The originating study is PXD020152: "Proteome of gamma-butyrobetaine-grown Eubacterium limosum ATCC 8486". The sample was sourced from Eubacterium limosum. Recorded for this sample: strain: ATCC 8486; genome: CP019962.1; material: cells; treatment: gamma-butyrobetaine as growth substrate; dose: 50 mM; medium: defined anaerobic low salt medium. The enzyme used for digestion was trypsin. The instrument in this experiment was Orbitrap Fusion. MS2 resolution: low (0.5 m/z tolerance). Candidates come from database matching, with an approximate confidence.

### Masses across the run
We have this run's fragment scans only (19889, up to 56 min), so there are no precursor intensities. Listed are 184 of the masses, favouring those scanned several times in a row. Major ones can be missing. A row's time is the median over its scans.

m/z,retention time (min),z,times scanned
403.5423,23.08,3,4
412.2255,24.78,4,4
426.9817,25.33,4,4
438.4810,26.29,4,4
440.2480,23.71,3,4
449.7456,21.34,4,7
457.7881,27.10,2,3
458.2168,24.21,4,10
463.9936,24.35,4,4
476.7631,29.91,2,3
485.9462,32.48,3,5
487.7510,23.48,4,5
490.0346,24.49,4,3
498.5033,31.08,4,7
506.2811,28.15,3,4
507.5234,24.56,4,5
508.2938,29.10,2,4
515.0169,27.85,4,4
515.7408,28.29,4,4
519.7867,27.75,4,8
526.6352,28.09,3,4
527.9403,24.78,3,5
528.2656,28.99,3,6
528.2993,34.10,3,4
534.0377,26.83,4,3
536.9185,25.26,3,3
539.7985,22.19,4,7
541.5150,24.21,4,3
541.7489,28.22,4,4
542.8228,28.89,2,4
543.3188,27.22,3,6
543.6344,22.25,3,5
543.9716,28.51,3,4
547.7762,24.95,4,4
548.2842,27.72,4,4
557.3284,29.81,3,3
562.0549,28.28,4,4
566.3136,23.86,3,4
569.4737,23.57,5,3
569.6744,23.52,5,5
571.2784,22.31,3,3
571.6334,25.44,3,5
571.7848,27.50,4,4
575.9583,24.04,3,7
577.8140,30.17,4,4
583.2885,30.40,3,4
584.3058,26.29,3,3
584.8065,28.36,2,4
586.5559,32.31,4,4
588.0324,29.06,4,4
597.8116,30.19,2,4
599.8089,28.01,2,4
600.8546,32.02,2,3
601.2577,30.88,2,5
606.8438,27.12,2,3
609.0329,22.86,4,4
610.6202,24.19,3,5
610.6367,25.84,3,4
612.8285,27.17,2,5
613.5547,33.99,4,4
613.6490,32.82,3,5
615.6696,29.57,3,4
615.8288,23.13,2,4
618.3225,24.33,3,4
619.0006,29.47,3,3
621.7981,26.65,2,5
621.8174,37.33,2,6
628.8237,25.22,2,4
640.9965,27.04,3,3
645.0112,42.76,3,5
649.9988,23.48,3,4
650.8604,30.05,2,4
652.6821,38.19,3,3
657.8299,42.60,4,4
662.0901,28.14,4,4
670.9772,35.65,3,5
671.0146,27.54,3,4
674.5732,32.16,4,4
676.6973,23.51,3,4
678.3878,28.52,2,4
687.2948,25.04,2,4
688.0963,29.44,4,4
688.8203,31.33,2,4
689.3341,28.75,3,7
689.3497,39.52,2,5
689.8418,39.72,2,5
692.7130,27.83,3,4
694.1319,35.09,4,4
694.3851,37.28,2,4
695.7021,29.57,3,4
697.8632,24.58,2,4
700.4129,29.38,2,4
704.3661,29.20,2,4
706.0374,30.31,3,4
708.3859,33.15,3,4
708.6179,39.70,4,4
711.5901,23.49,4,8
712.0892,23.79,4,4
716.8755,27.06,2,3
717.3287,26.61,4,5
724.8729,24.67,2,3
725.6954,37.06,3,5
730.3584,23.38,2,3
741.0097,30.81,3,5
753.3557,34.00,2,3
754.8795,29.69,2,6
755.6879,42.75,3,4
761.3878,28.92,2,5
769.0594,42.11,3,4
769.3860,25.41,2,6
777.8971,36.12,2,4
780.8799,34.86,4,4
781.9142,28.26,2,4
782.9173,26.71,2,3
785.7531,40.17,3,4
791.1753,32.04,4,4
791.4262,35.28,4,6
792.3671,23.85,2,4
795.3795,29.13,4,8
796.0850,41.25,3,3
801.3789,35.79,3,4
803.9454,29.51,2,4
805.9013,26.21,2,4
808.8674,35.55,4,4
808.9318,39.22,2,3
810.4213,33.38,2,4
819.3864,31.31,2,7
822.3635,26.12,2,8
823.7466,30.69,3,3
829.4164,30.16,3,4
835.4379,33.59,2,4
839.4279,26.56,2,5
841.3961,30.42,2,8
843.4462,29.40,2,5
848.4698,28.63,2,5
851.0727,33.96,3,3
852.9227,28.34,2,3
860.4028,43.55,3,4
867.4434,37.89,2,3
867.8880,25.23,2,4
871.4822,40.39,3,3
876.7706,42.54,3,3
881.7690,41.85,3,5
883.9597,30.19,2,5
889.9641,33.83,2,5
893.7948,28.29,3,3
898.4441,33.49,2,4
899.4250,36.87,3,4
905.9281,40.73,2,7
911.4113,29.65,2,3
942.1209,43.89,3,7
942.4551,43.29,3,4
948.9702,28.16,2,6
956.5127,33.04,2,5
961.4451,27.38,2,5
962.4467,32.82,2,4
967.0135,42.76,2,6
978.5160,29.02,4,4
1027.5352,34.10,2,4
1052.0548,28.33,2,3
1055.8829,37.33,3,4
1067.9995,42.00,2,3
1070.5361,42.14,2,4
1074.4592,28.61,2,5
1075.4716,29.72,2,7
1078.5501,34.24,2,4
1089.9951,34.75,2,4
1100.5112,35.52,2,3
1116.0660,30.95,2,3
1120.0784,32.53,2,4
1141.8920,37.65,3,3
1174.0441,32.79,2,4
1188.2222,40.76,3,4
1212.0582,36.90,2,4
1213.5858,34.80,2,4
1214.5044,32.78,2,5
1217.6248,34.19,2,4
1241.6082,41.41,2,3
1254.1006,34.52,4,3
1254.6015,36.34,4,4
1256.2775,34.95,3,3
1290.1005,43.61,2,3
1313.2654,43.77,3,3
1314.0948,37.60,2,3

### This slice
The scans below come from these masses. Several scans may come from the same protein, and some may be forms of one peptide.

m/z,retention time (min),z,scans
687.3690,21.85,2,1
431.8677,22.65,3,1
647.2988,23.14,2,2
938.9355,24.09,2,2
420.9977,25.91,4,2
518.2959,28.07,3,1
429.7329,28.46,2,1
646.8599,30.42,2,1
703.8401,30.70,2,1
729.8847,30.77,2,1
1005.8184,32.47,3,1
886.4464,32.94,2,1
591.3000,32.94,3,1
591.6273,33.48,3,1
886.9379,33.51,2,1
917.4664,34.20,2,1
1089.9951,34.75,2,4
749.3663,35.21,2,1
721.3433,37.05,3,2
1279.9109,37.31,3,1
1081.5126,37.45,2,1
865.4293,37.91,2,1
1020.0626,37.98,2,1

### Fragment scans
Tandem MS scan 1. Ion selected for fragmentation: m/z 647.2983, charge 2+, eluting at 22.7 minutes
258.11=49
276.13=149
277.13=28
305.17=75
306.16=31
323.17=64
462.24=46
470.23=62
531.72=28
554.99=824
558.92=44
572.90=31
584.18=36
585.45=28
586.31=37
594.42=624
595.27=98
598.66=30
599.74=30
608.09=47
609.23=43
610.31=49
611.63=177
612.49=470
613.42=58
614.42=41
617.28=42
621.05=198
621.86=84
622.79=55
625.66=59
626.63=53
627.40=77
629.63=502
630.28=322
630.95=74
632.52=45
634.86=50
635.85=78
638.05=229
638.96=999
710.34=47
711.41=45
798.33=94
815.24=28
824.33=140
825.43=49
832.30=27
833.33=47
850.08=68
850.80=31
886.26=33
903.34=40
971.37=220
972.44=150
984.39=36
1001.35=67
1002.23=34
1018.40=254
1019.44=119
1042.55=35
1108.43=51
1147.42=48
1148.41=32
Peaks accounted for:
| m/z | ion |
|---|---|
| 276.13 | y2 |
| 462.24 | y4 |
| 710.34 | y6 |
| 824.33 | y7 |
| 971.37 | y8 |
| 1108.43 | y9 |
| 554.99 | y9++ |
| 611.63 | y10++ |
| 323.17 | b3 |
| 470.23 | b4 |
| 584.18 | b5 |
| 832.30 | b7 |
| 903.34 | b8 |
| 1018.40 | b9 |
| 1147.42 | b10 |
| 258.11 | y2-H2O |
| 815.24 | b7-NH3 |
| 886.26 | b8-NH3 |
| 1001.35 | b9-NH3 |
| 638.05 | prec-H2O++ |
| 825.43 | y7 isotope |
| 972.44 | y8 isotope |
| 1002.23 | b9-NH3 isotope |
| 1019.44 | b9 isotope |
| 1148.41 | b10 isotope |
Best candidate: ANHFNTFADEK - near certain
Source protein: Phosphoglucomutase (B2M23_05965, A0AAC9W2L6)

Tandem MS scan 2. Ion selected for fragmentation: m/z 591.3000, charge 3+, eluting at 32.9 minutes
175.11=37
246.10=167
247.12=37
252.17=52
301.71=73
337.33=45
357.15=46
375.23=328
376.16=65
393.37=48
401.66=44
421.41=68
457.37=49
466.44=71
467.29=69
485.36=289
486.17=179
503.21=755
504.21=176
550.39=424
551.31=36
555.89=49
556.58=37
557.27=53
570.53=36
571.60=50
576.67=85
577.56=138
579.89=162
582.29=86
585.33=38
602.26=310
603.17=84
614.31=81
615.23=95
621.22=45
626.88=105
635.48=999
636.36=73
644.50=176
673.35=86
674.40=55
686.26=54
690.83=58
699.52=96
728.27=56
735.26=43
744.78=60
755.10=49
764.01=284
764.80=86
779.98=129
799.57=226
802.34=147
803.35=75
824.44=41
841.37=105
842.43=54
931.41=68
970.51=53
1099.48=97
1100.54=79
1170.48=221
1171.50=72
Peaks accounted for:
| m/z | ion |
|---|---|
| 175.11 | y1 |
| 246.10 | y2 |
| 375.23 | y3 |
| 503.21 | y4 |
| 252.17 | y4++ |
| 602.26 | y5 |
| 301.71 | y5++ |
| 673.35 | y6 |
| 337.33 | y6++ |
| 802.34 | y7 |
| 401.66 | y7++ |
| 931.41 | y8 |
| 579.89 | y10++ |
| 644.50 | y11++ |
| 779.98 | y14++ |
| 614.31 | b6 |
| 728.27 | b7 |
| 841.37 | b8 |
| 421.41 | b8++ |
| 970.51 | b9 |
| 1099.48 | b10 |
| 550.39 | b10++ |
| 1170.48 | b11 |
| 635.48 | b12++ |
| 699.52 | b13++ |
| 764.01 | b14++ |
| 799.57 | b15++ |
| 357.15 | y3-H2O |
| 576.67 | b11-H2O++ |
| 376.16 | y3 isotope |
| 504.21 | y4 isotope |
| 603.17 | y5 isotope |
| 803.35 | y7 isotope |
| 842.43 | b8 isotope |
| 1100.54 | b10 isotope |
| 1171.50 | b11 isotope |
Best candidate: VNATVENIEEAVQEAR - near certain
Source protein: Uncharacterized protein (B2M23_13120, A0AAC9W404)

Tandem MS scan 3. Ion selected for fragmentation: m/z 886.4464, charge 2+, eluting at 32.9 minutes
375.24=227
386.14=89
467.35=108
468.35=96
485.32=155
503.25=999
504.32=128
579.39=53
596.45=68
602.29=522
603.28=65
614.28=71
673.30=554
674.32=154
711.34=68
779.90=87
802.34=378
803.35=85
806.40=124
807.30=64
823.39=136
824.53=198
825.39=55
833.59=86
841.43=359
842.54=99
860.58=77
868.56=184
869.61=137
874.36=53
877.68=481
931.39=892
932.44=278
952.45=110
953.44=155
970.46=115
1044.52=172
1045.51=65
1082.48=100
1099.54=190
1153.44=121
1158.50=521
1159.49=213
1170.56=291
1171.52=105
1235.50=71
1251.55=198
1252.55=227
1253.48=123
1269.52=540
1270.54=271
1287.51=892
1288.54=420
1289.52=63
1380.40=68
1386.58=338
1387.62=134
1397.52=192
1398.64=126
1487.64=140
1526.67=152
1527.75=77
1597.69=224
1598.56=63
The same neutral mass as scan 2, in a different charge state and at about the same time. The peaks in common include that scan's b11, y3, y4, y5, y6, y7, y8 and y14++.
Peaks accounted for:
| m/z | ion |
|---|---|
| 375.24 | y3 |
| 503.25 | y4 |
| 602.29 | y5 |
| 673.30 | y6 |
| 802.34 | y7 |
| 931.39 | y8 |
| 1044.52 | y9 |
| 1158.50 | y10 |
| 1287.51 | y11 |
| 1386.58 | y12 |
| 1487.64 | y13 |
| 779.90 | y14++ |
| 386.14 | b4 |
| 485.32 | b5 |
| 614.28 | b6 |
| 841.43 | b8 |
| 970.46 | b9 |
| 1099.54 | b10 |
| 1170.56 | b11 |
| 1269.52 | b12 |
| 1397.52 | b13 |
| 1526.67 | b14 |
| 1597.69 | b15 |
| 467.35 | b5-H2O |
| 596.45 | b6-H2O |
| 711.34 | b7-NH3 |
| 823.39 | b8-H2O |
| 952.45 | b9-H2O |
| 953.44 | b9-NH3 |
| 1082.48 | b10-NH3 |
| 1153.44 | b11-NH3 |
| 1251.55 | b12-H2O |
| 1252.55 | b12-NH3 |
| 877.68 | prec-H2O++ |
| 504.32 | y4 isotope |
| 603.28 | y5 isotope |
| 674.32 | y6 isotope |
| 803.35 | y7 isotope |
| 842.54 | b8 isotope |
| 932.44 | y8 isotope |
| 1045.51 | y9 isotope |
| 1159.49 | y10 isotope |
| 1171.52 | b11 isotope |
| 1253.48 | b12-NH3 isotope |
| 1288.54 | y11 isotope |
| 1387.62 | y12 isotope |
| 1398.64 | b13 isotope |
| 1527.75 | b14 isotope |
| 1598.56 | b15 isotope |
Best candidate: VNATVENIEEAVQEAR - near certain
Source protein: Uncharacterized protein (B2M23_13120, A0AAC9W404)

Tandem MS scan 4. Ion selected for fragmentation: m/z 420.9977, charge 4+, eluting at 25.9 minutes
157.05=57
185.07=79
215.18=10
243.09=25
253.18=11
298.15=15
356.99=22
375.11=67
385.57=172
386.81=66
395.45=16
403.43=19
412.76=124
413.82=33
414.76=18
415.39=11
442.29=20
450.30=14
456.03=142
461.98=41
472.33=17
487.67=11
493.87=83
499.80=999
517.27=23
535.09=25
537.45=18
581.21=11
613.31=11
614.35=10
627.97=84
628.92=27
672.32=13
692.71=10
Peaks accounted for:
| m/z | ion |
|---|---|
| 517.27 | y4 |
| 385.57 | y6++ |
| 442.29 | y7++ |
| 535.09 | y9++ |
| 356.99 | y9+++ |
| 627.97 | y11++ |
| 461.98 | y12+++ |
| 185.07 | b2 |
| 157.05 | a2 |
| 456.03 | b9++ or y12-H2O+++ |
| 499.80 | y8++ or y13+++ |
Best candidate: ALLEADANLRPELKK - near certain
Source protein: Small ribosomal subunit protein uS9 (rpsI, A0AAC9W2T3)

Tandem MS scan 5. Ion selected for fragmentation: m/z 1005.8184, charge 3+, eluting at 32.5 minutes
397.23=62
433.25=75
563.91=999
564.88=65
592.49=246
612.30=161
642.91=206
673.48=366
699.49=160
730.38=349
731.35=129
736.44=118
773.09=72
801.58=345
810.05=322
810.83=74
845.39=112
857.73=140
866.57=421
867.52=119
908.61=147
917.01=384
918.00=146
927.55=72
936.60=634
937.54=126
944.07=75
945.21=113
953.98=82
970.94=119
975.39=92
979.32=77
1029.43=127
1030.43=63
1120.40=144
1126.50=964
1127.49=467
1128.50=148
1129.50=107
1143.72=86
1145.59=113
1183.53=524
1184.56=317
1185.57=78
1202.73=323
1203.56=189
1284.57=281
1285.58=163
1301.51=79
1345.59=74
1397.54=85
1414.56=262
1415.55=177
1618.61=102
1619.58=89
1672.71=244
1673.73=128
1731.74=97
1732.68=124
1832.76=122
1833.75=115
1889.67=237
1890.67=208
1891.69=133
Peaks accounted for:
| m/z | ion |
|---|---|
| 433.25 | y4 |
| 730.38 | y7 |
| 845.39 | y8 |
| 1029.43 | y10 |
| 1126.50 | y11 |
| 563.91 | y11++ |
| 1183.53 | y12 |
| 592.49 | y12++ |
| 1284.57 | y13 |
| 642.91 | y13++ |
| 699.49 | y14++ |
| 773.09 | y15++ |
| 801.58 | y16++ |
| 944.07 | y19++ |
| 1145.59 | y22++ |
| 1202.73 | y23++ |
| 612.30 | b5 |
| 1301.51 | b11 |
| 1414.56 | b12 |
| 736.44 | b13++ |
| 1618.61 | b14 |
| 810.05 | b14++ |
| 1731.74 | b15 |
| 866.57 | b15++ |
| 1832.76 | b16 |
| 917.01 | b16++ |
| 1889.67 | b17 |
| 945.21 | b17++ |
| 1143.72 | b21++ |
| 936.60 | b17-H2O++ |
| 1397.54 | b12-NH3 or y14 |
| 731.35 | y7 isotope |
| 1030.43 | y10 isotope |
| 1127.49 | y11 isotope |
| 1184.56 | y12 isotope |
| 1285.58 | y13 isotope |
| 1415.55 | b12 isotope |
| 1619.58 | b14 isotope |
| 1732.68 | b15 isotope |
| 1833.75 | b16 isotope |
| 1890.67 | b17 isotope |
Best candidate: IEQQINC[Carbamidomethyl]DQGDIGFITGPPSDPSLTGQK - near certain
Source protein: HTH lysR-type domain-containing protein (B2M23_03310, A0AAC9QS31)

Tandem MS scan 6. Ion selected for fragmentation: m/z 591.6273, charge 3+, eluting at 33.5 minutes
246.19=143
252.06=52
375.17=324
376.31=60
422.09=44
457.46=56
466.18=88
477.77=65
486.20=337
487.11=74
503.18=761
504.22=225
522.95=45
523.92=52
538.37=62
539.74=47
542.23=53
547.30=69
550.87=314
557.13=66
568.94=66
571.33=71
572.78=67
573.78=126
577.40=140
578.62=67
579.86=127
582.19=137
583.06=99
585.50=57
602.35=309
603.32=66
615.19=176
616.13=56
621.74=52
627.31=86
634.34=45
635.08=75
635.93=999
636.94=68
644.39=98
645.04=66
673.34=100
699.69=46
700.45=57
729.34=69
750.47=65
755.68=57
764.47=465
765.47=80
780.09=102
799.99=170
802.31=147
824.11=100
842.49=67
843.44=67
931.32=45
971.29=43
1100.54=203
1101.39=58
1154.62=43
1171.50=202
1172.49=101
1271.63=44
Compared with scan 3, the neutral mass is about 0.98 Da heavier. Recurring here: scan 3's y3, y4, y5, y6, y7, y8 and y14++.
Peaks accounted for:
| m/z | ion |
|---|---|
| 246.19 | y2 |
| 375.17 | y3 |
| 503.18 | y4 |
| 252.06 | y4++ |
| 602.35 | y5 |
| 673.34 | y6 |
| 802.31 | y7 |
| 931.32 | y8 |
| 466.18 | y8++ |
| 522.95 | y9++ |
| 579.86 | y10++ |
| 644.39 | y11++ |
| 780.09 | y14++ |
| 615.19 | b6 |
| 729.34 | b7 |
| 842.49 | b8 |
| 971.29 | b9 |
| 1100.54 | b10 |
| 550.87 | b10++ |
| 1171.50 | b11 |
| 635.93 | b12++ |
| 764.47 | b14++ |
| 799.99 | b15++ |
| 577.40 | b11-H2O++ |
| 486.20 | b5 or b9++ |
| 376.31 | y3 isotope |
| 504.22 | y4 isotope |
| 603.32 | y5 isotope |
| 616.13 | b6 isotope |
| 1101.39 | b10 isotope |
| 1172.49 | b11 isotope |
Best candidate: VN[Deamidated]ATVENIEEAVQEAR - very likely
Source protein: Uncharacterized protein (B2M23_13120, A0AAC9W404)

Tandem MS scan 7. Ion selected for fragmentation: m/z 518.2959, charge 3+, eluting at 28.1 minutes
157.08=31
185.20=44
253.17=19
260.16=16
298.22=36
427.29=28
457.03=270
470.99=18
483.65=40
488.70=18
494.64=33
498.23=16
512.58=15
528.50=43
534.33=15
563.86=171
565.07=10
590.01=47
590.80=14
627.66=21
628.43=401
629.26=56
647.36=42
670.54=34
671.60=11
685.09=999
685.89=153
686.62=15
Peaks accounted for:
| m/z | ion |
|---|---|
| 528.50 | y9++ |
| 563.86 | y10++ |
| 628.43 | y11++ |
| 685.09 | y12++ |
| 457.03 | y12+++ |
| 494.64 | y13+++ |
| 185.20 | b2 |
| 298.22 | b3 |
| 427.29 | b4 |
| 647.36 | b12++ |
| 157.08 | a2 |
Best candidate: ALLEADANLRPELK - near certain
Source protein: Small ribosomal subunit protein uS9 (rpsI, A0AAC9W2T3)

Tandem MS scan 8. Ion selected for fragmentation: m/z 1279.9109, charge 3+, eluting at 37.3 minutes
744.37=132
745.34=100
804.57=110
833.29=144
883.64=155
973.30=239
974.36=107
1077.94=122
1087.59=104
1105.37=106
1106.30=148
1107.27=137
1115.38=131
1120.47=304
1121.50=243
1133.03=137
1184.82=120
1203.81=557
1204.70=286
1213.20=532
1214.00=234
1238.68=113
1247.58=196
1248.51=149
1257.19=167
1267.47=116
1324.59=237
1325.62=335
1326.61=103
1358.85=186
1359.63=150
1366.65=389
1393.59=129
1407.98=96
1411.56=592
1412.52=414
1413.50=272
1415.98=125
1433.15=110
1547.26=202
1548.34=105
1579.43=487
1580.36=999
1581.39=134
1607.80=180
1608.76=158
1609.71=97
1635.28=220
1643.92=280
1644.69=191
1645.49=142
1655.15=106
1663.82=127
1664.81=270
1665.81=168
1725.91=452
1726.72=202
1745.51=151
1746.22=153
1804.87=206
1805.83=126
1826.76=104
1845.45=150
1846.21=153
Peaks accounted for: nothing assigned
Best candidate: no peptide assigned

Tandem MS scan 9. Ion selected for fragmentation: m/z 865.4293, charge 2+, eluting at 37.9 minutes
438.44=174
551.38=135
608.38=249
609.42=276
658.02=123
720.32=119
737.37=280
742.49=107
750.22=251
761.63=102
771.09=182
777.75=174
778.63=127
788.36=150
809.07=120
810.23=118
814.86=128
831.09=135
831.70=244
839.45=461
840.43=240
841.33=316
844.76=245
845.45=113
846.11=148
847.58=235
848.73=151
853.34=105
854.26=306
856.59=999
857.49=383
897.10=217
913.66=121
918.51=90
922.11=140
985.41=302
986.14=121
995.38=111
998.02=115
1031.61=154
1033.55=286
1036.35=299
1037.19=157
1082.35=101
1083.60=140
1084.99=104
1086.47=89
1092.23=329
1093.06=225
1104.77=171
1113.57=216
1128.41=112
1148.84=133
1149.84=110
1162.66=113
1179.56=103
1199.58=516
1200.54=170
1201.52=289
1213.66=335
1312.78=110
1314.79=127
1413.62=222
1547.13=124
Peaks accounted for:
| m/z | ion |
|---|---|
| 551.38 | y4 |
| 608.38 | y5 |
| 737.37 | y6 |
| 1199.58 | y10 |
| 1312.78 | y11 |
| 1413.62 | y12 |
| 1179.56 | b11 |
| 720.32 | y6-NH3 |
| 856.59 | prec-H2O++ |
| 1200.54 | y10 isotope |
Best candidate: QGMTLYDALEGLYQK - near certain
Source protein: Phosphoglucomutase (B2M23_05965, A0AAC9W2L6)

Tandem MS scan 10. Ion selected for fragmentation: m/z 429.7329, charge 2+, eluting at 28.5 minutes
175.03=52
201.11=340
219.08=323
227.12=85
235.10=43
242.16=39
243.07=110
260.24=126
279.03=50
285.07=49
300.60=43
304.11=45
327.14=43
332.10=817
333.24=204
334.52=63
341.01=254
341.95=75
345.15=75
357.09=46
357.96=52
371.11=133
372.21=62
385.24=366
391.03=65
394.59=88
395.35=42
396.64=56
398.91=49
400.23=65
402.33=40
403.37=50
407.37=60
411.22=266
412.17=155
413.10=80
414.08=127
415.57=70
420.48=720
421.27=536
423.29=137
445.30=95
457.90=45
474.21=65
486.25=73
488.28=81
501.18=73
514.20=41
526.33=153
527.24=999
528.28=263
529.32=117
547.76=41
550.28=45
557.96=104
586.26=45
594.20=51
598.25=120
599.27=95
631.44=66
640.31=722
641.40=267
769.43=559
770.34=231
Peaks accounted for:
| m/z | ion |
|---|---|
| 219.08 | y2 |
| 332.10 | y3 |
| 445.30 | y4 |
| 285.07 | b3 |
| 414.08 | b4 |
| 527.24 | b5 |
| 640.31 | b6 |
| 769.43 | b7 |
| 420.48 | prec-H2O++ |
| 528.28 | b5 isotope |
| 641.40 | b6 isotope |
Best candidate: AVNEIIEA - near certain
Source protein: Phosphoglucomutase (B2M23_05965, A0AAC9W2L6)

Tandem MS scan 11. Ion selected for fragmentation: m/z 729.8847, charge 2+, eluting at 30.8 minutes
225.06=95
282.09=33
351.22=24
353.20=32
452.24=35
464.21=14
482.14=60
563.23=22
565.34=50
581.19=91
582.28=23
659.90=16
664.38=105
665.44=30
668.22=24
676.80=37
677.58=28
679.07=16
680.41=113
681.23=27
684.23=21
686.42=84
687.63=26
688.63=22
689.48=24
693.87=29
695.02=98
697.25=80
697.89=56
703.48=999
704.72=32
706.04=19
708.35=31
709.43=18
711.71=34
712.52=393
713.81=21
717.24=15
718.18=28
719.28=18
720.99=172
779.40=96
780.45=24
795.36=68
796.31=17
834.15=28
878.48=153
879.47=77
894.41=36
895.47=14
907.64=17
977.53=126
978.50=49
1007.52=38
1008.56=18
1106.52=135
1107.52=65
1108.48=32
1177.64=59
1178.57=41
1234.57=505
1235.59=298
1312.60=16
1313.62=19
Peaks accounted for:
| m/z | ion |
|---|---|
| 351.22 | y3 |
| 452.24 | y4 |
| 565.34 | y5 |
| 664.38 | y6 |
| 779.40 | y7 |
| 878.48 | y8 |
| 977.53 | y9 |
| 1106.52 | y10 |
| 1177.64 | y11 |
| 1234.57 | y12 |
| 686.42 | y13++ |
| 225.06 | b2 |
| 282.09 | b3 |
| 353.20 | b4 |
| 482.14 | b5 |
| 581.19 | b6 |
| 680.41 | b7 |
| 795.36 | b8 |
| 894.41 | b9 |
| 1007.52 | b10 |
| 1312.60 | b13 |
| 464.21 | b5-H2O |
| 563.23 | b6-H2O |
| 720.99 | prec-H2O++ |
| 582.28 | b6 isotope |
| 665.44 | y6 isotope |
| 681.23 | b7 isotope |
| 780.45 | y7 isotope |
| 796.31 | b8 isotope |
| 879.47 | y8 isotope |
| 895.47 | b9 isotope |
| 978.50 | y9 isotope |
| 1008.56 | b10 isotope |
| 1107.52 | y10 isotope |
| 1178.57 | y11 isotope |
| 1235.59 | y12 isotope |
Best candidate: SHGAEVVDVLTGFK - near certain
Source protein: Phosphoglucomutase (B2M23_05965, A0AAC9W2L6)

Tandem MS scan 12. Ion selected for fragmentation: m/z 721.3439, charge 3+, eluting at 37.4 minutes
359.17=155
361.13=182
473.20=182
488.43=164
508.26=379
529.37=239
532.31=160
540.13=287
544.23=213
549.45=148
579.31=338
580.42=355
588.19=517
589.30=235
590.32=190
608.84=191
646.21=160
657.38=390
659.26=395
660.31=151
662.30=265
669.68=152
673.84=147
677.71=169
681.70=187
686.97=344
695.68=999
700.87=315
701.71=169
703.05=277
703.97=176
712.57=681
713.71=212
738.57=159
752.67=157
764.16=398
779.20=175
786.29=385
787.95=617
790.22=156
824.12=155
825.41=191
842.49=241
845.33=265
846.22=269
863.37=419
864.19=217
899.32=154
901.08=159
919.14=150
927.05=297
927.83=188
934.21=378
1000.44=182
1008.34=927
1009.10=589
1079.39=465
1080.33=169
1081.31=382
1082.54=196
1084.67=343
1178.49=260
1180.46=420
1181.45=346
Peaks accounted for:
| m/z | ion |
|---|---|
| 473.20 | y3 |
| 588.19 | y4 |
| 659.26 | y5 |
| 790.22 | y6 |
| 1079.39 | y8 |
| 1178.49 | y9 |
| 646.21 | y10++ |
| 681.70 | y11++ |
| 359.17 | b3 |
| 529.37 | b5 |
| 686.97 | b13++ |
| 752.67 | b14++ |
| 787.95 | b15++ |
| 845.33 | b16++ |
| 927.05 | b17++ |
| 1008.34 | b18++ |
| 589.30 | y4 isotope |
| 660.31 | y5 isotope |
| 1080.33 | y8 isotope |
Best candidate: DKDAVLASALVC[Carbamidomethyl]EMADYYK - near certain
Source protein: Phosphoglucomutase (B2M23_05965, A0AAC9W2L6)

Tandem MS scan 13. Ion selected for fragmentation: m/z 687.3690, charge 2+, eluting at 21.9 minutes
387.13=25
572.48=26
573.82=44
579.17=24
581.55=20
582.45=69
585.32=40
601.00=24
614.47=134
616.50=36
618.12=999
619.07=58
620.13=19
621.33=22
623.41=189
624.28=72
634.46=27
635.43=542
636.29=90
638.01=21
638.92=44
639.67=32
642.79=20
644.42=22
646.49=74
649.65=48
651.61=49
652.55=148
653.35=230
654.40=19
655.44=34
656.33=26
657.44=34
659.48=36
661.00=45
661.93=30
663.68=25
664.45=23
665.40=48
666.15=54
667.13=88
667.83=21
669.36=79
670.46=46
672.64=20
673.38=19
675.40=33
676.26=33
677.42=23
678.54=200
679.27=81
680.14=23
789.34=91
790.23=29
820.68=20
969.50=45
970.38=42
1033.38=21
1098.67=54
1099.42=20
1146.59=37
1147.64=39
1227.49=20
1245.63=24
Peaks accounted for:
| m/z | ion |
|---|---|
| 676.26 | y5 |
| 789.34 | y6 |
| 1033.38 | y8 |
| 1146.59 | y9 |
| 1245.63 | y10 |
| 623.41 | y10++ |
| 585.32 | b5 |
| 969.50 | b8 |
| 1098.67 | b9 |
| 387.13 | y3-H2O |
| 614.47 | b10++ or y10-H2O++ |
| 678.54 | prec-H2O++ |
| 679.27 | prec-NH3++ |
| 790.23 | y6 isotope |
Best candidate: KVLEDIRDEEK - near certain
Source protein: Demethoxyubiquinone hydroxylase family protein (B2M23_04900, A0A0U2MCG8)

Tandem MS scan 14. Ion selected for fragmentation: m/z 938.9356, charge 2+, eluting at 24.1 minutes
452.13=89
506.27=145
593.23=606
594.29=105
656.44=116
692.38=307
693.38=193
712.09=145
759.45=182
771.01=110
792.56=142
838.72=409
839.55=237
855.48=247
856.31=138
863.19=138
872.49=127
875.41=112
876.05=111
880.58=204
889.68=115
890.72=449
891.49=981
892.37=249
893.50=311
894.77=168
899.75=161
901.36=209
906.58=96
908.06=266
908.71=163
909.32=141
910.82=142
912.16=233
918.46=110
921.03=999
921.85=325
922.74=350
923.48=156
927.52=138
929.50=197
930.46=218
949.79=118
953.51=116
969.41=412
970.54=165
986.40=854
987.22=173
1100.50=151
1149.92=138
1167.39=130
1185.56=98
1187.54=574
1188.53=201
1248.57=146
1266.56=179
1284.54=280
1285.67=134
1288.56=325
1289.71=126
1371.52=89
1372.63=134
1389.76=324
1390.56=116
Peaks accounted for:
| m/z | ion |
|---|---|
| 506.27 | y5 |
| 593.23 | y6 |
| 692.38 | y7 |
| 855.48 | y8 |
| 969.41 | y9 |
| 1100.50 | y10 |
| 1187.54 | y11 |
| 1288.56 | y12 |
| 1389.76 | y13 |
| 838.72 | y16++ |
| 1185.56 | b11 |
| 1284.54 | b12 |
| 1371.52 | b13 |
| 1372.63 | y13-NH3 |
| 1167.39 | b11-H2O |
| 1266.56 | b12-H2O |
| 856.31 | y8 isotope |
| 970.54 | y9 isotope |
| 1188.53 | y11 isotope |
| 1285.67 | b12 isotope |
| 1289.71 | y12 isotope |
Best candidate: VTEGTTTSMNYVSGSTNK - near certain
Source protein: Pur operon repressor (purR, A0ABT5UWQ7)

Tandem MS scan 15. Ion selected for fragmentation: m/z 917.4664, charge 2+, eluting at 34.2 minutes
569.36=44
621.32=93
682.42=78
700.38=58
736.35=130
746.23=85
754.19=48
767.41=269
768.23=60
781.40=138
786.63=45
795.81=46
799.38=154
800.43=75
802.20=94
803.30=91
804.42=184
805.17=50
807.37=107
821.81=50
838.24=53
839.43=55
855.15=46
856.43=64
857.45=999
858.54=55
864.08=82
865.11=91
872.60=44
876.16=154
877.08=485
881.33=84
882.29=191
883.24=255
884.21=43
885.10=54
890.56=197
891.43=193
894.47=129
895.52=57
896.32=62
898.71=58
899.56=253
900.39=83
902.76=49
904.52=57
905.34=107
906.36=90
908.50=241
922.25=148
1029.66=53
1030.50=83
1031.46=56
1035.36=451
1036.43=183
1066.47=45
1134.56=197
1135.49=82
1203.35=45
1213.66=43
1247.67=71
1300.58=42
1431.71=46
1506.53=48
Peaks accounted for:
| m/z | ion |
|---|---|
| 621.32 | y5 |
| 736.35 | y6 |
| 807.37 | y7 |
| 922.25 | y8 |
| 1035.36 | y9 |
| 1134.56 | y10 |
| 1247.67 | y11 |
| 804.42 | y15++ |
| 700.38 | b7 |
| 799.38 | b8 |
| 1213.66 | b12 |
| 1300.58 | b13 |
| 1431.71 | b14 |
| 904.52 | y8-H2O |
| 905.34 | y8-NH3 |
| 569.36 | b6-H2O |
| 682.42 | b7-H2O |
| 781.40 | b8-H2O |
| 894.47 | b9-H2O |
| 908.50 | prec-H2O++ |
| 800.43 | b8 isotope |
| 895.52 | b9-H2O isotope |
| 1036.43 | y9 isotope |
| 1135.49 | y10 isotope |
Best candidate: ILTSGDLVLDADSMEVR - near certain
Source protein: Stage 0 sporulation protein A homolog (B2M23_10860, A0AAC9QUX3)

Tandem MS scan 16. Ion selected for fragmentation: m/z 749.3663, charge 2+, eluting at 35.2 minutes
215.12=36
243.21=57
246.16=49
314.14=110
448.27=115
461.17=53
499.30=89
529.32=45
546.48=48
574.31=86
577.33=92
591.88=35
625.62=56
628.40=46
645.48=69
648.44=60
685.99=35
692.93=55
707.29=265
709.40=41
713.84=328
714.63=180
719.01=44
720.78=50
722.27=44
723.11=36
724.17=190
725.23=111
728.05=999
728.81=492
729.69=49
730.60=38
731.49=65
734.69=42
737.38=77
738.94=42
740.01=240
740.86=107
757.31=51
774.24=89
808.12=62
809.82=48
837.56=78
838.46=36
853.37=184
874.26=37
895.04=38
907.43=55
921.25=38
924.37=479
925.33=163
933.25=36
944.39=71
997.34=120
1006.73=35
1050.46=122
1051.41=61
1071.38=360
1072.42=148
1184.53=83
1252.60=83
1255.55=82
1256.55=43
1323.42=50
Peaks accounted for:
| m/z | ion |
|---|---|
| 246.16 | y2 |
| 448.27 | y4 |
| 577.33 | y5 |
| 724.17 | y6 |
| 853.37 | y7 |
| 924.37 | y8 |
| 1071.38 | y9 |
| 1184.53 | y10 |
| 1255.55 | y11 |
| 692.93 | y12++ |
| 243.21 | b2 |
| 314.14 | b3 |
| 574.31 | b5 |
| 774.24 | b7 |
| 1050.46 | b9 |
| 1252.60 | b11 |
| 707.29 | y6-NH3 |
| 907.43 | y8-NH3 |
| 215.12 | a2 |
| 725.23 | y6 isotope |
| 925.33 | y8 isotope |
| 1051.41 | b9 isotope |
| 1072.42 | y9 isotope |
| 1256.55 | y11 isotope |
Best candidate: LEALFAEFESDAR - near certain
Source protein: Uncharacterized protein (B2M23_00040, A0AAC9QQV0)

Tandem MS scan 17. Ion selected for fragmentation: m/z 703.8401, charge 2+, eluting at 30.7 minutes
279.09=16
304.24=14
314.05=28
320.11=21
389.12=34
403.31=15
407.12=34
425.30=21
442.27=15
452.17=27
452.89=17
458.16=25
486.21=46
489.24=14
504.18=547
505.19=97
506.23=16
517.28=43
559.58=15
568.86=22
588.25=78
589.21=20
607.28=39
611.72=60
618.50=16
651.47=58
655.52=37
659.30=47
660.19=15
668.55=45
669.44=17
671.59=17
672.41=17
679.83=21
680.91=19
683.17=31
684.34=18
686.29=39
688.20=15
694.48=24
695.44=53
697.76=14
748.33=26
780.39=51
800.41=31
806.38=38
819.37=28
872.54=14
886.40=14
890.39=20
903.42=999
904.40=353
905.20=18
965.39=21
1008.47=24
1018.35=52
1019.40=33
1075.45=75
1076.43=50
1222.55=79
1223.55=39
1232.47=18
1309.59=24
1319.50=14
Peaks accounted for:
| m/z | ion |
|---|---|
| 517.28 | y4 |
| 588.25 | y5 |
| 659.30 | y6 |
| 806.38 | y7 |
| 903.42 | y8 |
| 452.17 | y8++ |
| 1222.55 | y11 |
| 611.72 | y11++ |
| 1309.59 | y12 |
| 389.12 | b4 |
| 504.18 | b5 |
| 748.33 | b7 |
| 819.37 | b8 |
| 890.39 | b9 |
| 314.05 | b3-H2O |
| 486.21 | b5-H2O |
| 505.19 | b5 isotope |
| 589.21 | y5 isotope |
| 660.19 | y6 isotope |
| 904.40 | y8 isotope |
| 1223.55 | y11 isotope |
Best candidate: PSFGDPFAANVER - near certain
Source protein: Demethoxyubiquinone hydroxylase family protein (B2M23_04900, A0A0U2MCG8)

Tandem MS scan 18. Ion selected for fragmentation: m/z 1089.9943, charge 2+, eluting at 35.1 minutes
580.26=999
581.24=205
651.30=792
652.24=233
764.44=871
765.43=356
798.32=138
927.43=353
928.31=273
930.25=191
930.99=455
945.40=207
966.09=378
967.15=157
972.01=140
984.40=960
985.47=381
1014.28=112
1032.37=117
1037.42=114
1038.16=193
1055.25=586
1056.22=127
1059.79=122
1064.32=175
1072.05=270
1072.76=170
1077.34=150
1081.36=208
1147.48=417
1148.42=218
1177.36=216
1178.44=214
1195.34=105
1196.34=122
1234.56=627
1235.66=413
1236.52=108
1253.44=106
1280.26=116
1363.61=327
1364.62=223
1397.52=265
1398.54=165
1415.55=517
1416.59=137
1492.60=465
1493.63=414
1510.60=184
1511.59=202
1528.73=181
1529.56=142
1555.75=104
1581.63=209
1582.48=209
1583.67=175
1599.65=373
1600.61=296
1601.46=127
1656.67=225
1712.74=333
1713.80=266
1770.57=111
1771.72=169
Peaks accounted for:
| m/z | ion |
|---|---|
| 580.26 | y5 |
| 651.30 | y6 |
| 764.44 | y7 |
| 927.43 | y8 |
| 984.40 | y9 |
| 1147.48 | y10 |
| 1234.56 | y11 |
| 1363.61 | y12 |
| 1492.60 | y13 |
| 1712.74 | y15 |
| 966.09 | y17++ |
| 945.40 | b8 |
| 1032.37 | b9 |
| 1195.34 | b10 |
| 1415.55 | b12 |
| 1528.73 | b13 |
| 1599.65 | b14 |
| 1656.67 | b15 |
| 798.32 | b7-H2O |
| 1397.52 | b12-H2O |
| 1510.60 | b13-H2O |
| 1581.63 | b14-H2O |
| 581.24 | y5 isotope |
| 652.24 | y6 isotope |
| 765.43 | y7 isotope |
| 985.47 | y9 isotope |
| 1148.42 | y10 isotope |
| 1235.66 | y11 isotope |
| 1364.62 | y12 isotope |
| 1398.54 | b12-H2O isotope |
| 1416.59 | b12 isotope |
| 1493.63 | y13 isotope |
| 1529.56 | b13 isotope |
| 1582.48 | b14-H2O isotope |
| 1600.61 | b14 isotope |
| 1713.80 | y15 isotope |
Best candidate: TFAFGYEESYGYLAGNYAR - near certain
Source protein: Phosphoglucomutase (B2M23_05965, A0AAC9W2L6)

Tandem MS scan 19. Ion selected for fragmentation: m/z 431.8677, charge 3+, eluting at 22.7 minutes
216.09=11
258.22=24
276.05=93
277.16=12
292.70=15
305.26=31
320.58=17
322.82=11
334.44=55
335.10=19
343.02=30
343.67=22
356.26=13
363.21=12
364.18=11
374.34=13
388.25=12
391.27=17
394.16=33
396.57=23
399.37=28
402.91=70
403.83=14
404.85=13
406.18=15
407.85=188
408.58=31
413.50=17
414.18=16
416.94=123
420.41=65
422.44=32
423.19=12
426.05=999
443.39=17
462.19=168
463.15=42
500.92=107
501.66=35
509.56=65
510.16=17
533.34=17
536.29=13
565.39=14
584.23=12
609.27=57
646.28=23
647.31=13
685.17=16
Peaks accounted for:
| m/z | ion |
|---|---|
| 276.05 | y2 |
| 462.19 | y4 |
| 609.27 | y5 |
| 416.94 | b7++ |
| 258.22 | y2-H2O |
| 407.85 | b7-H2O++ |
| 500.92 | b9-H2O++ |
| 426.05 | prec-H2O+++ |
| 463.15 | y4 isotope |
Best candidate: ANHFNTFADEK - near certain
Source protein: Phosphoglucomutase (B2M23_05965, A0AAC9W2L6)

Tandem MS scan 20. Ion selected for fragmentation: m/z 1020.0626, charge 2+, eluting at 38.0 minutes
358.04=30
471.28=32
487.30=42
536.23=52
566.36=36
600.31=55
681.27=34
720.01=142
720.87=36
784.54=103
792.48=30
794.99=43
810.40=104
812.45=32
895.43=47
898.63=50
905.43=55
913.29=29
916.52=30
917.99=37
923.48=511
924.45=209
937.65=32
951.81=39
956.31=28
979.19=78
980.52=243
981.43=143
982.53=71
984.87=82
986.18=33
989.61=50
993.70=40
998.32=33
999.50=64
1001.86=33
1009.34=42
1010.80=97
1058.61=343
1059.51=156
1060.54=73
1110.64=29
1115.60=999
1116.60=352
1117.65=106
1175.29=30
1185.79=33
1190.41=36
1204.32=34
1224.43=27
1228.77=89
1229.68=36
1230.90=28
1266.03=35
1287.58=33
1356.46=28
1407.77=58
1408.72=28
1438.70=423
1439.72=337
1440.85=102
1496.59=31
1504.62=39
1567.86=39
Peaks accounted for: nothing assigned
Best candidate: not identified

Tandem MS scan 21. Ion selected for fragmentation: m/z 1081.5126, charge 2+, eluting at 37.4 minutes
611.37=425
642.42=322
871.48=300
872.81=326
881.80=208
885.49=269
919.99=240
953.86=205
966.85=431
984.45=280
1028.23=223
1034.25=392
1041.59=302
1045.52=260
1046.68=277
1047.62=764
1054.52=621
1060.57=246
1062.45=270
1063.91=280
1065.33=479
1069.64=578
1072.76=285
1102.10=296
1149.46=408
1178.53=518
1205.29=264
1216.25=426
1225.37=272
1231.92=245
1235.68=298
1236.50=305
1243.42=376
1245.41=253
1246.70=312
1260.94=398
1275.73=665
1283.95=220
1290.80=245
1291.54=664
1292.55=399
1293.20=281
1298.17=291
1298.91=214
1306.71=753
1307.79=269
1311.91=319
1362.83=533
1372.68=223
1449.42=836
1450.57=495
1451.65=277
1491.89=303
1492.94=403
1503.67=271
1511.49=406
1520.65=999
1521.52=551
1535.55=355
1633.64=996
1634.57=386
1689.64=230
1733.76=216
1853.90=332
Peaks accounted for:
| m/z | ion |
|---|---|
| 1178.53 | y9 |
| 1291.54 | y10 |
| 1362.83 | y11 |
| 1449.42 | y12 |
| 1520.65 | y13 |
| 1633.64 | y14 |
| 642.42 | b6 |
| 871.48 | b9 |
| 984.45 | b10 |
| 1243.42 | b12 |
| 1372.68 | b13 |
| 1503.67 | b14 |
| 1689.64 | b16 |
| 1062.45 | y8-NH3 |
| 1072.76 | prec-H2O++ |
| 1292.55 | y10 isotope |
| 1450.57 | y12 isotope |
| 1521.52 | y13 isotope |
| 1634.57 | y14 isotope |
Best candidate: DKDAVLASALVC[Carbamidomethyl]EMADYYK - near certain
Source protein: Phosphoglucomutase (B2M23_05965, A0AAC9W2L6)

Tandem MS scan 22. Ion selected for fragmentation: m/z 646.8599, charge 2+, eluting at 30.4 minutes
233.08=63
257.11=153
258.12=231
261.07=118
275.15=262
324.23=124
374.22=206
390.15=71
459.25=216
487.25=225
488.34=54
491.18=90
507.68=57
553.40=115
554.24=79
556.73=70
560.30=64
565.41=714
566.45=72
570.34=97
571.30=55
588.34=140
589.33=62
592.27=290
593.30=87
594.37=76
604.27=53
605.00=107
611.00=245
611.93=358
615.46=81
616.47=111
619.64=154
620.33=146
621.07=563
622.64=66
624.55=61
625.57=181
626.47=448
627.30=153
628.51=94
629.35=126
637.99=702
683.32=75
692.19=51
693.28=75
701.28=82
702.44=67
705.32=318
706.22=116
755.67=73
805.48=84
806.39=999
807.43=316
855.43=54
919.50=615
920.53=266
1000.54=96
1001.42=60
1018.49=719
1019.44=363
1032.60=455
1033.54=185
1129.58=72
Peaks accounted for:
| m/z | ion |
|---|---|
| 275.15 | y2 |
| 390.15 | y3 |
| 491.18 | y4 |
| 592.27 | y5 |
| 705.32 | y6 |
| 806.39 | y7 |
| 919.50 | y8 |
| 1032.60 | y9 |
| 565.41 | y10++ |
| 261.07 | b2 |
| 374.22 | b3 |
| 487.25 | b4 |
| 588.34 | b5 |
| 701.28 | b6 |
| 1018.49 | b9 |
| 257.11 | y2-H2O |
| 258.12 | y2-NH3 |
| 570.34 | b5-H2O |
| 683.32 | b6-H2O |
| 1000.54 | b9-H2O |
| 233.08 | a2 |
| 459.25 | a4 |
| 560.30 | a5 |
| 637.99 | prec-H2O++ |
| 488.34 | b4 isotope |
| 589.33 | b5 isotope |
| 593.30 | y5 isotope |
| 706.22 | y6 isotope |
| 807.43 | y7 isotope |
| 920.53 | y8 isotope |
| 1001.42 | b9-H2O isotope |
| 1019.44 | b9 isotope |
| 1033.54 | y9 isotope |
Best candidate: YPLLTLTTDQK - near certain
Source protein: HTH lysR-type domain-containing protein (B2M23_03310, A0AAC9QS31)

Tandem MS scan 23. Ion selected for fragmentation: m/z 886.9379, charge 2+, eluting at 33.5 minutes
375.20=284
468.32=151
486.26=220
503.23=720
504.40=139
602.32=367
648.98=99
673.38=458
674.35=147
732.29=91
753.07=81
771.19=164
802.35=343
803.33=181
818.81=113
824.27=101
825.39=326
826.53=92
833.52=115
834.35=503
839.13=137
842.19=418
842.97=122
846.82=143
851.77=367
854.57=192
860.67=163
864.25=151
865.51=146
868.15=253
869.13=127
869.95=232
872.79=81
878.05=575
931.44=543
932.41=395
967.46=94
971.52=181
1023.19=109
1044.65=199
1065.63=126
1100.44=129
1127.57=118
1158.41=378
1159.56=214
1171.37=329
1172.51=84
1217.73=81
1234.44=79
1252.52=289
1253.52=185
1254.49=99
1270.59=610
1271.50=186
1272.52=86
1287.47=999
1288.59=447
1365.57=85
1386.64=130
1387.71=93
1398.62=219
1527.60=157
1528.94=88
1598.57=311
Same neutral mass as scan 6, at another charge and at about the same time. The peaks in common include that scan's b9, b10, y3, y4, y5, y6, y7 and y8.
Peaks accounted for:
| m/z | ion |
|---|---|
| 375.20 | y3 |
| 503.23 | y4 |
| 602.32 | y5 |
| 673.38 | y6 |
| 802.35 | y7 |
| 931.44 | y8 |
| 1044.65 | y9 |
| 1158.41 | y10 |
| 1287.47 | y11 |
| 1386.64 | y12 |
| 486.26 | b5 |
| 971.52 | b9 |
| 1100.44 | b10 |
| 1270.59 | b12 |
| 1398.62 | b13 |
| 1527.60 | b14 |
| 468.32 | b5-H2O |
| 825.39 | b8-NH3 |
| 1252.52 | b12-H2O |
| 878.05 | prec-H2O++ |
| 504.40 | y4 isotope |
| 674.35 | y6 isotope |
| 803.33 | y7 isotope |
| 826.53 | b8-NH3 isotope |
| 932.41 | y8 isotope |
| 1159.56 | y10 isotope |
| 1271.50 | b12 isotope |
| 1288.59 | y11 isotope |
| 1387.71 | y12 isotope |
Best candidate: VN[Deamidated]ATVENIEEAVQEAR - very likely; else VNATVEN[Deamidated]IEEAVQEAR - long shot
Same sequence; the site is what is uncertain.
Source protein: Uncharacterized protein (B2M23_13120, A0AAC9W404)

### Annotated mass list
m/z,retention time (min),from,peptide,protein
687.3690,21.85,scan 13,KVLEDIRDEEK,Demethoxyubiquinone hydroxylase family protein (A0A0U2MCG8)
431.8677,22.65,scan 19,ANHFNTFADEK,Phosphoglucomutase (A0AAC9W2L6)
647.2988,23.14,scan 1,ANHFNTFADEK,Phosphoglucomutase (A0AAC9W2L6)
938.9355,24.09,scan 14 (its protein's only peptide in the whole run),VTEGTTTSMNYVSGSTNK,purR (rests on one peptide)
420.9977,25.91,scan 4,ALLEADANLRPELKK,rpsI
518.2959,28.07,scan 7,ALLEADANLRPELK,rpsI
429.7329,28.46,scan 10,AVNEIIEA,Phosphoglucomutase (A0AAC9W2L6)
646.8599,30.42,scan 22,YPLLTLTTDQK,HTH lysR-type domain-containing protein (A0AAC9QS31)
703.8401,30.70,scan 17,PSFGDPFAANVER,Demethoxyubiquinone hydroxylase family protein (A0A0U2MCG8)
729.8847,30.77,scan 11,SHGAEVVDVLTGFK,Phosphoglucomutase (A0AAC9W2L6)
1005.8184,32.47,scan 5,IEQQINC[Carbamidomethyl]DQGDIGFITGPPSDPSLTGQK,HTH lysR-type domain-containing protein (A0AAC9QS31)
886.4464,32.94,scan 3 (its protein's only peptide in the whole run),VNATVENIEEAVQEAR,Uncharacterized protein (A0AAC9W404) (rests on one peptide)
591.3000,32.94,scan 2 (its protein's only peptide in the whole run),VNATVENIEEAVQEAR,Uncharacterized protein (A0AAC9W404) (rests on one peptide)
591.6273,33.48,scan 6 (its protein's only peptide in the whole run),VN[Deamidated]ATVENIEEAVQEAR,Uncharacterized protein (A0AAC9W404) (rests on one peptide)
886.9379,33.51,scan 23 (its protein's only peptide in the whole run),VN[Deamidated]ATVENIEEAVQEAR (site uncertain),Uncharacterized protein (A0AAC9W404) (rests on one peptide)
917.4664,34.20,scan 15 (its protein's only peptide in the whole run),ILTSGDLVLDADSMEVR,Stage 0 sporulation protein A homolog (A0AAC9QUX3) (rests on one peptide)
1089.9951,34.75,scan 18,TFAFGYEESYGYLAGNYAR,Phosphoglucomutase (A0AAC9W2L6)
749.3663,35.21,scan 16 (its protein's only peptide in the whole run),LEALFAEFESDAR,Uncharacterized protein (A0AAC9QQV0) (rests on one peptide)
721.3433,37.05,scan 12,DKDAVLASALVC[Carbamidomethyl]EMADYYK,Phosphoglucomutase (A0AAC9W2L6)
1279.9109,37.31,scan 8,no label,-
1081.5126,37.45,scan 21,DKDAVLASALVC[Carbamidomethyl]EMADYYK,Phosphoglucomutase (A0AAC9W2L6)
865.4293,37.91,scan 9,QGMTLYDALEGLYQK,Phosphoglucomutase (A0AAC9W2L6)
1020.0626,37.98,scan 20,no label,-

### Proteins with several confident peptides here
- Scans 1, 9, 10, 11, 12, 18, 19 and 21: 6 peptides of Phosphoglucomutase (B2M23_05965, A0AAC9W2L6). These scans cover residues 361-374, 390-427, 429-443, 474-484 and 560-567 of its 567 residues.
- Scans 4 and 7: 2 peptides of Small ribosomal subunit protein uS9 (rpsI, A0AAC9W2T3). These scans cover residues 86-100 of its 130 residues.
- Scans 5 and 22: 2 peptides of HTH lysR-type domain-containing protein (B2M23_03310, A0AAC9QS31). These scans cover residues 131-158 and 186-196 of its 299 residues.
- Scans 13 and 17: 2 peptides of Demethoxyubiquinone hydroxylase family protein (B2M23_04900, A0A0U2MCG8). These scans cover residues 2-14 and 53-63 of its 121 residues.